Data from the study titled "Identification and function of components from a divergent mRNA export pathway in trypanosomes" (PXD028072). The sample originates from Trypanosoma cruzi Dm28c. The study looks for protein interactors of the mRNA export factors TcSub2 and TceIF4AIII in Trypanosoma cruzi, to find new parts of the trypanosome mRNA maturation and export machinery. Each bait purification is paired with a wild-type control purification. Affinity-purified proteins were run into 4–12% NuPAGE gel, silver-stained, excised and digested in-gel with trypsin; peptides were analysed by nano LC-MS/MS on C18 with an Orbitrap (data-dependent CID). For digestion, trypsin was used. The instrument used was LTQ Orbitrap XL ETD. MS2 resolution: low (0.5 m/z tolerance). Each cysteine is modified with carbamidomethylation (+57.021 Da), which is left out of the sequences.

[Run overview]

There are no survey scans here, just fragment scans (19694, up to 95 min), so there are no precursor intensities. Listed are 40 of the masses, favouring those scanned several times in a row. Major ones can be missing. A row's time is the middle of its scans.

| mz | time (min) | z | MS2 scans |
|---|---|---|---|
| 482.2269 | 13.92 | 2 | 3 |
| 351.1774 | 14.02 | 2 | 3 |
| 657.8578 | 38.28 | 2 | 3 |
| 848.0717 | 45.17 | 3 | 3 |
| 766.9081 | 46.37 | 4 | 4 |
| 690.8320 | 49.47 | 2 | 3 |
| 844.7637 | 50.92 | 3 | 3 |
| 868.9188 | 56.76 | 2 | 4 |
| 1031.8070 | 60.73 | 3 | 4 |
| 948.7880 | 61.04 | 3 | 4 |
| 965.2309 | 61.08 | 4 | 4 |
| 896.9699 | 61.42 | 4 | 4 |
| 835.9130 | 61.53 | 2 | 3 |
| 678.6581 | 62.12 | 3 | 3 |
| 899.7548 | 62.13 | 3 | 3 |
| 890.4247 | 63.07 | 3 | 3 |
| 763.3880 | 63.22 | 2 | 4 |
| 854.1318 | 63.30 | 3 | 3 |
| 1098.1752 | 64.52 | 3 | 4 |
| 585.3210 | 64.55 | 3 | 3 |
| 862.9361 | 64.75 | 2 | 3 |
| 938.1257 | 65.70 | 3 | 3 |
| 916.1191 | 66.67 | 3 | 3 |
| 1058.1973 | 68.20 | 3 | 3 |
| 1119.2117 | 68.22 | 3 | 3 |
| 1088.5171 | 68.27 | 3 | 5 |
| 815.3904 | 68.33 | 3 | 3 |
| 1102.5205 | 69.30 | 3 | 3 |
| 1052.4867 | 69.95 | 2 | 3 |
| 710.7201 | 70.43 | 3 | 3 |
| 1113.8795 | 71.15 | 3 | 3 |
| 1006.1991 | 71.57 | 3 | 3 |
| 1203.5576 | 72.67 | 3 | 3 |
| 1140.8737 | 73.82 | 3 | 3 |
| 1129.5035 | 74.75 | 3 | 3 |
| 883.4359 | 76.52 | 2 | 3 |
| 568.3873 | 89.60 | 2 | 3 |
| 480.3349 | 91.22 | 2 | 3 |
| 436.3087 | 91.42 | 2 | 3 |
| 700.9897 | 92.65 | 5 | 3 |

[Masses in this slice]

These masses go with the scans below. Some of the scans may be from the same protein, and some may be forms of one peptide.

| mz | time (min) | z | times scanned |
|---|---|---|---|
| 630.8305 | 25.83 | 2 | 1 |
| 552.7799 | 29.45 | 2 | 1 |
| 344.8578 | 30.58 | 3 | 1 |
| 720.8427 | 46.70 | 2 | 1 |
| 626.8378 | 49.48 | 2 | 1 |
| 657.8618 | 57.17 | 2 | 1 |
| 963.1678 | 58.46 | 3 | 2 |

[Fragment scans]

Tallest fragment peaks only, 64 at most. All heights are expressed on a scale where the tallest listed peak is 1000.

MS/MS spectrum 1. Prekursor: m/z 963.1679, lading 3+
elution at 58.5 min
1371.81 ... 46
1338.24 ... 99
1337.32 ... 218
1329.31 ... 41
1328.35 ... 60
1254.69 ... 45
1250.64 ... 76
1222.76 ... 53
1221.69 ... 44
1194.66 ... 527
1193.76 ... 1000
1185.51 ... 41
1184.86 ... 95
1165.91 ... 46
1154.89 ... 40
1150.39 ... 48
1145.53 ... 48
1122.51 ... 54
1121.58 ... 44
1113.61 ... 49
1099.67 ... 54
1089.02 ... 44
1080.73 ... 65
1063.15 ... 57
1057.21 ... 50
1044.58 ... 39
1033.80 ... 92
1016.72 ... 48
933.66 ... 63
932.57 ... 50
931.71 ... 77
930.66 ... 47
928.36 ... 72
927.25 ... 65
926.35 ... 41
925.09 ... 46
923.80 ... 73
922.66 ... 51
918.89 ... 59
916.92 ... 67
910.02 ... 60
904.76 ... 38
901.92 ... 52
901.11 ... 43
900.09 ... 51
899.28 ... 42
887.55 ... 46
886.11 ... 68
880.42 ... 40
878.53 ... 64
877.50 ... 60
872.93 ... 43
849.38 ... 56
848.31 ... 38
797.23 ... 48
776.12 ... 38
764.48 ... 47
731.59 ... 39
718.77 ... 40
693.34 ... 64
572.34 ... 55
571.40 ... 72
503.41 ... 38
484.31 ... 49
First choice: TISSLPENTHPM[Oxidation]TQLSTGVLALQAFSK (90%)
Source protein: Citrate synthase (TCDM_02367, V5BWC7)
Marked peaks: 693.34 y6, 764.48 y7, 1033.80 y10, 1221.69 y12, 1193.76 y22 2+, 1337.32 y25 2+, 1184.86 y22-H2O 2+, 484.31 b5-H2O

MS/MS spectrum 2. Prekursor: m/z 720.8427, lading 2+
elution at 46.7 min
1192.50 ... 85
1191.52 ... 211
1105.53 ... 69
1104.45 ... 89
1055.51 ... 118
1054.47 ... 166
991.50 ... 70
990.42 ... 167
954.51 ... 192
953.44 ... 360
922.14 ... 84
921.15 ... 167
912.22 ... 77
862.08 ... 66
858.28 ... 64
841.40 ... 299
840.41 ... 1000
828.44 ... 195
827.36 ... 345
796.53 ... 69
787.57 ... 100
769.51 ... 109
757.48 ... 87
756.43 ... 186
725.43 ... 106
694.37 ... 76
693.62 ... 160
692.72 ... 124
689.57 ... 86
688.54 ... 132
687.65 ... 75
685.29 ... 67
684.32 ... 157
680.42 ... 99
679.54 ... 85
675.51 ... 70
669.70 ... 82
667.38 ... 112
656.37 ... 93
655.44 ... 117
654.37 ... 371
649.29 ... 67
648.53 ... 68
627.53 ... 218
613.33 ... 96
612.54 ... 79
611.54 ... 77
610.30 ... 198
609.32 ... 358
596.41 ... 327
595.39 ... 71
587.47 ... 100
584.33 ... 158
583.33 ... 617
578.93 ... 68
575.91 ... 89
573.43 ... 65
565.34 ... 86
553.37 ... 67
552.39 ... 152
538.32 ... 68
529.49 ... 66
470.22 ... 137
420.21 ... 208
First choice: LSDATIDAAYGGMR (99%)
Source protein: Citrate synthase (TCDM_02367, V5BWC7)
Marked peaks: 420.21 y4, 583.33 y5, 654.37 y6, 725.43 y7, 840.41 y8, 953.44 y9, 1054.47 y10, 565.34 y5-H2O, 470.22 b5-H2O, 573.43 a6, 584.33 y5 iso1, 655.44 y6 iso1, 841.40 y8 iso1, 954.51 y9 iso1, 1055.51 y10 iso1

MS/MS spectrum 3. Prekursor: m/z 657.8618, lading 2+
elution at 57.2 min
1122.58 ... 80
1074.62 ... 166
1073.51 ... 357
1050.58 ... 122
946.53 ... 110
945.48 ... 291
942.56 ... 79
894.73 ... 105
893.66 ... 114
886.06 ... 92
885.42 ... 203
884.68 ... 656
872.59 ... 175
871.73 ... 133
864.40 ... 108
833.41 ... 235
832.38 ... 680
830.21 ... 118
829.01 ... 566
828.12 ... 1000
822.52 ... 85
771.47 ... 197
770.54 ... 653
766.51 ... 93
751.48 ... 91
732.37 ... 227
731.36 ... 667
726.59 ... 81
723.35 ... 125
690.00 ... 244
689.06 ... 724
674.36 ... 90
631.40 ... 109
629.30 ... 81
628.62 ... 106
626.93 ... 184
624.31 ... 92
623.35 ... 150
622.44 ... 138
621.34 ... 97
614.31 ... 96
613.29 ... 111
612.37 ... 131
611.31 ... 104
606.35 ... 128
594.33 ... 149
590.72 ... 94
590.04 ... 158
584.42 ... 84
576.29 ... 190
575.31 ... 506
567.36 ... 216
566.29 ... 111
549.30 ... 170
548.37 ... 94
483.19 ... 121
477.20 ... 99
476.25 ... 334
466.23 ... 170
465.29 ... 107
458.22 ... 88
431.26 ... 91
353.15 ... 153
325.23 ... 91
First choice: QLGALTGVVWDR (99%)
Source protein: Citrate synthase (TCDM_02367, V5BWC7)
Marked peaks: 476.25 y3, 575.31 y4, 674.36 y5, 731.36 y6, 832.38 y7, 945.48 y8, 1073.51 y10, 483.19 b5, 584.42 b6, 458.22 y3-H2O, 353.15 b4-NH3, 465.29 b5-H2O, 466.23 b5-NH3, 566.29 b6-H2O, 623.35 b7-H2O, 723.35 b8-NH3, 1122.58 b11-H2O, 477.20 y3 iso1, 576.29 y4 iso1, 732.37 y6 iso1, 833.41 y7 iso1, 946.53 y8 iso1, 1074.62 y10 iso1

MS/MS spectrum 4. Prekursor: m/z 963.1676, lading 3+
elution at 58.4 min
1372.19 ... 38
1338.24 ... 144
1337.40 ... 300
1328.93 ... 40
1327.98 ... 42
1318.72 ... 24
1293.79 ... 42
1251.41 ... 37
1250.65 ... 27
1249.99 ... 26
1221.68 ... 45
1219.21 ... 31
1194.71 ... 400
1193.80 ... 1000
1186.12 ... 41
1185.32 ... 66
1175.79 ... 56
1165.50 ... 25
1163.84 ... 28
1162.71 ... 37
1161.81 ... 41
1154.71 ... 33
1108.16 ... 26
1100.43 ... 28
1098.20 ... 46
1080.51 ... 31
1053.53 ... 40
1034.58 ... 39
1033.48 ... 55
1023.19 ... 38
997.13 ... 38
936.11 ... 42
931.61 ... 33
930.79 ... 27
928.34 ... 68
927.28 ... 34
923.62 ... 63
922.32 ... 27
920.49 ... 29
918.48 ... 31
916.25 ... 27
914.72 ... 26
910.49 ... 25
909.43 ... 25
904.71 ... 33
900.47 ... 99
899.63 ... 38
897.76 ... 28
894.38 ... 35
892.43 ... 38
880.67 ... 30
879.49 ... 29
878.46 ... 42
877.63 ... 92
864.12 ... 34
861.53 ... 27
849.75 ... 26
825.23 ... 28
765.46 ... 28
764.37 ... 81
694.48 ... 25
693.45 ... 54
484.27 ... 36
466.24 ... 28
The same precursor as scan 1 and at about the same time. Recurring here: that scan's y6, y7, y10, y12, y22 2+ and y25 2+.
First choice: TISSLPENTHPM[Oxidation]TQLSTGVLALQAFSK (99%)
Source protein: Citrate synthase (TCDM_02367, V5BWC7)
Marked peaks: 693.45 y6, 764.37 y7, 1033.48 y10, 1221.68 y12, 904.71 y17 2+, 1193.80 y22 2+, 1293.79 y24 2+, 1337.40 y25 2+, 1098.20 b21 2+, 1154.71 b22 2+, 484.27 b5-H2O, 877.63 y8 or b16 2+, 694.48 y6 iso1, 765.46 y7 iso1, 1034.58 y10 iso1

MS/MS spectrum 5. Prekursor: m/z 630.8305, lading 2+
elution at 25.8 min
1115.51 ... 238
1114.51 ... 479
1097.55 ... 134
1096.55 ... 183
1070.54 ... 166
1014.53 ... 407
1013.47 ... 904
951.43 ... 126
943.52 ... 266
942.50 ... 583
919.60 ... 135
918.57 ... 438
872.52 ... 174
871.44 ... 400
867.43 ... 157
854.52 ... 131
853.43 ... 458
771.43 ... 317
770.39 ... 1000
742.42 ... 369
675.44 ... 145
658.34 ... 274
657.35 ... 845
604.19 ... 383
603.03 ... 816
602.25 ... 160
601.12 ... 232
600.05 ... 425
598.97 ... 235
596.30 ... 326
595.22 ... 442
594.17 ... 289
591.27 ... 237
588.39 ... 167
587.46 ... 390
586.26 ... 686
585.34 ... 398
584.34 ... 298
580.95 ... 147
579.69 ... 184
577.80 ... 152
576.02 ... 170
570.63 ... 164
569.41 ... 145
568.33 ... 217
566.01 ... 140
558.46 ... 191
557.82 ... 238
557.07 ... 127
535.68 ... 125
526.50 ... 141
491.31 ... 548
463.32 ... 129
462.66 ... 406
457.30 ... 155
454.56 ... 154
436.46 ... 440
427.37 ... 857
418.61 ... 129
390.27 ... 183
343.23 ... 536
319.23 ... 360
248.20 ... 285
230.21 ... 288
First choice: RADNEAITAATK (99%)
Source protein: Citrate synthase (TCDM_02367, V5BWC7)
Marked peaks: 248.20 y2, 319.23 y3, 390.27 y4, 491.31 y5, 675.44 y7, 918.57 y9, 343.23 b3, 457.30 b4, 586.26 b5, 657.35 b6, 770.39 b7, 871.44 b8, 436.46 b8 2+, 942.50 b9, 1013.47 b10, 1114.51 b11, 557.82 b11 2+, 230.21 y2-H2O, 568.33 b5-H2O, 853.43 b8-H2O, 1096.55 b11-H2O, 658.34 b6 iso1, 771.43 b7 iso1, 854.52 b8-H2O iso1, 872.52 b8 iso1, 919.60 y9 iso1, 943.52 b9 iso1, 1014.53 b10 iso1, 1115.51 b11 iso1

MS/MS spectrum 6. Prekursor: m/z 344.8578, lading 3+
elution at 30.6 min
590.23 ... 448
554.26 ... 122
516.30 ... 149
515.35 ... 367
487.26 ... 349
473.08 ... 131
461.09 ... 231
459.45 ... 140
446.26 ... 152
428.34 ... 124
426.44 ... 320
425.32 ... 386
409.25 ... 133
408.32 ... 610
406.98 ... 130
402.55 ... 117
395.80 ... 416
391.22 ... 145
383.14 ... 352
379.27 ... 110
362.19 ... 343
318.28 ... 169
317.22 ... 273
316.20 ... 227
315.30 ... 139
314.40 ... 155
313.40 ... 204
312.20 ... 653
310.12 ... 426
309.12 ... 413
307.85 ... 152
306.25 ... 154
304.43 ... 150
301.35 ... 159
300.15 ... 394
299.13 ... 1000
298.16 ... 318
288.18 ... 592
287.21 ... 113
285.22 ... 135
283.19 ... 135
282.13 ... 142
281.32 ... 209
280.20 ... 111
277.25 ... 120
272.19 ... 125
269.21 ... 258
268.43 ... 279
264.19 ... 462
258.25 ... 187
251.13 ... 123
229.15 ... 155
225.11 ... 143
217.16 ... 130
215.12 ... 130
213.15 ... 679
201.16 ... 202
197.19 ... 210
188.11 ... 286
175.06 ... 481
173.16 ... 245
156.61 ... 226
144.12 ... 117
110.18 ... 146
First choice: ELHVELHR (80%) / other (20%)
Source protein: Citrate synthase (TCDM_02367, V5BWC7), if the peptide is right
Marked peaks: 175.06 y1, 312.20 y2, 425.32 y3, 554.26 y4, 395.80 y6 2+, 225.11 b2-H2O, 215.12 a2, 110.18 imm H

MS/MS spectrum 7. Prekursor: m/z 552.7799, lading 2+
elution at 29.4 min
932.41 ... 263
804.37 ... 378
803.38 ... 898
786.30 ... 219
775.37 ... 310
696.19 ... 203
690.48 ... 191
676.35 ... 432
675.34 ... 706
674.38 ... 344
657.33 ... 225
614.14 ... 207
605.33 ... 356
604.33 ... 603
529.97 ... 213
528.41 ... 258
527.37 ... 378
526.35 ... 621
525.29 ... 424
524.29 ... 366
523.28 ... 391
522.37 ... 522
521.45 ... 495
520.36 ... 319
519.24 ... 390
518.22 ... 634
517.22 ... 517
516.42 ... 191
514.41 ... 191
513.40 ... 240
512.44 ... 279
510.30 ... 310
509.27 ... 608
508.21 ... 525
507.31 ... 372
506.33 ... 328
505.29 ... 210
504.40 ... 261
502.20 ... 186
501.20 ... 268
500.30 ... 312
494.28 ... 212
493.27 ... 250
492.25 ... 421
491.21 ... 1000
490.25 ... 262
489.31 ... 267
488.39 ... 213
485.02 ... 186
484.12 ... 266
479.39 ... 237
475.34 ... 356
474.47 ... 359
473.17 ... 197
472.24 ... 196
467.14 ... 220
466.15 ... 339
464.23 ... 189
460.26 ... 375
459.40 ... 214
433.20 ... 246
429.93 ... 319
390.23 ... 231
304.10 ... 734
Relative to scan 5, the neutral mass is about 156.10 Da lighter. The peaks in common include scan 5's y4, y5 and y7. Shifted by that mass: scan 5's b5 to 429.93 (b4 here), b7 to 614.14 (b6 here), b9 to 786.30 (b8 here).
First choice: ADNEAITAATK (99%)
Source protein: Citrate synthase (TCDM_02367, V5BWC7)
Marked peaks: 390.23 y4, 491.21 y5, 604.33 y6, 675.34 y7, 804.37 y8, 517.22 y10 2+, 429.93 b4, 614.14 b6, 786.30 b8, 657.33 y7-H2O, 484.12 b5-NH3, 473.17 y5-H2O or a5, 492.25 y5 iso1

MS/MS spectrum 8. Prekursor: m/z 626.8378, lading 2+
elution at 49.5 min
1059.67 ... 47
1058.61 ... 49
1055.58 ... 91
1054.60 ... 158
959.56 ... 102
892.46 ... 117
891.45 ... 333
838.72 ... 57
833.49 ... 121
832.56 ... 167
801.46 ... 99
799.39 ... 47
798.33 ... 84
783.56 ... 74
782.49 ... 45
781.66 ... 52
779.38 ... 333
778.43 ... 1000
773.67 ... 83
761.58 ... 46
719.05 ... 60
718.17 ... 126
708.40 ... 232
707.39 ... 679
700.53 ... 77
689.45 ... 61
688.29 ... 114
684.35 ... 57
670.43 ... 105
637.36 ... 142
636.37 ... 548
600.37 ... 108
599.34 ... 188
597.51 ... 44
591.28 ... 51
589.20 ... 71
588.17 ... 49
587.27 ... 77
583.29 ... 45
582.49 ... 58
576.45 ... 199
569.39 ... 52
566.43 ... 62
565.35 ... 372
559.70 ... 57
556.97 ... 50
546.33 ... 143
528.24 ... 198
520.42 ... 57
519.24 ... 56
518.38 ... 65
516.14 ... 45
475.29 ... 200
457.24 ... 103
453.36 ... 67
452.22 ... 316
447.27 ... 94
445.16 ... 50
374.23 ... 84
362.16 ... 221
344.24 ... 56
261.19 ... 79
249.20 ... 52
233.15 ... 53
First choice: TPYLAAAIYNR (99%)
Source protein: Citrate synthase (TCDM_02367, V5BWC7)
Marked peaks: 452.22 y3, 565.35 y4, 636.37 y5, 707.39 y6, 778.43 y7, 891.45 y8, 1054.60 y9, 576.45 y10 2+, 362.16 b3, 475.29 b4, 546.33 b5, 688.29 b7, 801.46 b8, 344.24 b3-H2O, 457.24 b4-H2O, 528.24 b5-H2O, 599.34 b6-H2O, 670.43 b7-H2O, 783.56 b8-H2O, 447.27 a4, 518.38 a5, 453.36 y3 iso1, 566.43 y4 iso1, 637.36 y5 iso1, 708.40 y6 iso1, 779.38 y7 iso1, 892.46 y8 iso1, 1055.58 y9 iso1

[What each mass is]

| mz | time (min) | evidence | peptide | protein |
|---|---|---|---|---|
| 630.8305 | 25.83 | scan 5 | RADNEAITAATK | Citrate synthase (V5BWC7) |
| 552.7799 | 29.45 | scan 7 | ADNEAITAATK | Citrate synthase (V5BWC7) |
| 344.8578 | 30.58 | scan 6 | ELHVELHR (uncertain) | Citrate synthase (V5BWC7), if the peptide is right |
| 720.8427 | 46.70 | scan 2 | LSDATIDAAYGGMR | Citrate synthase (V5BWC7) |
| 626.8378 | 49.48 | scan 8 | TPYLAAAIYNR | Citrate synthase (V5BWC7) |
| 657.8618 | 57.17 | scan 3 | QLGALTGVVWDR | Citrate synthase (V5BWC7) |
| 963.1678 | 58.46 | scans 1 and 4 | TISSLPENTHPM[Oxidation]TQLSTGVLALQAFSK | Citrate synthase (V5BWC7) |

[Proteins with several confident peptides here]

- Scans 1, 2, 3, 4, 5, 7 and 8: 6 peptides of Citrate synthase (TCDM_02367, V5BWC7). These scans cover residues 55-68, 140-178, 208-218 and 437-448 of its 472 residues. Scan 6 may belong here too.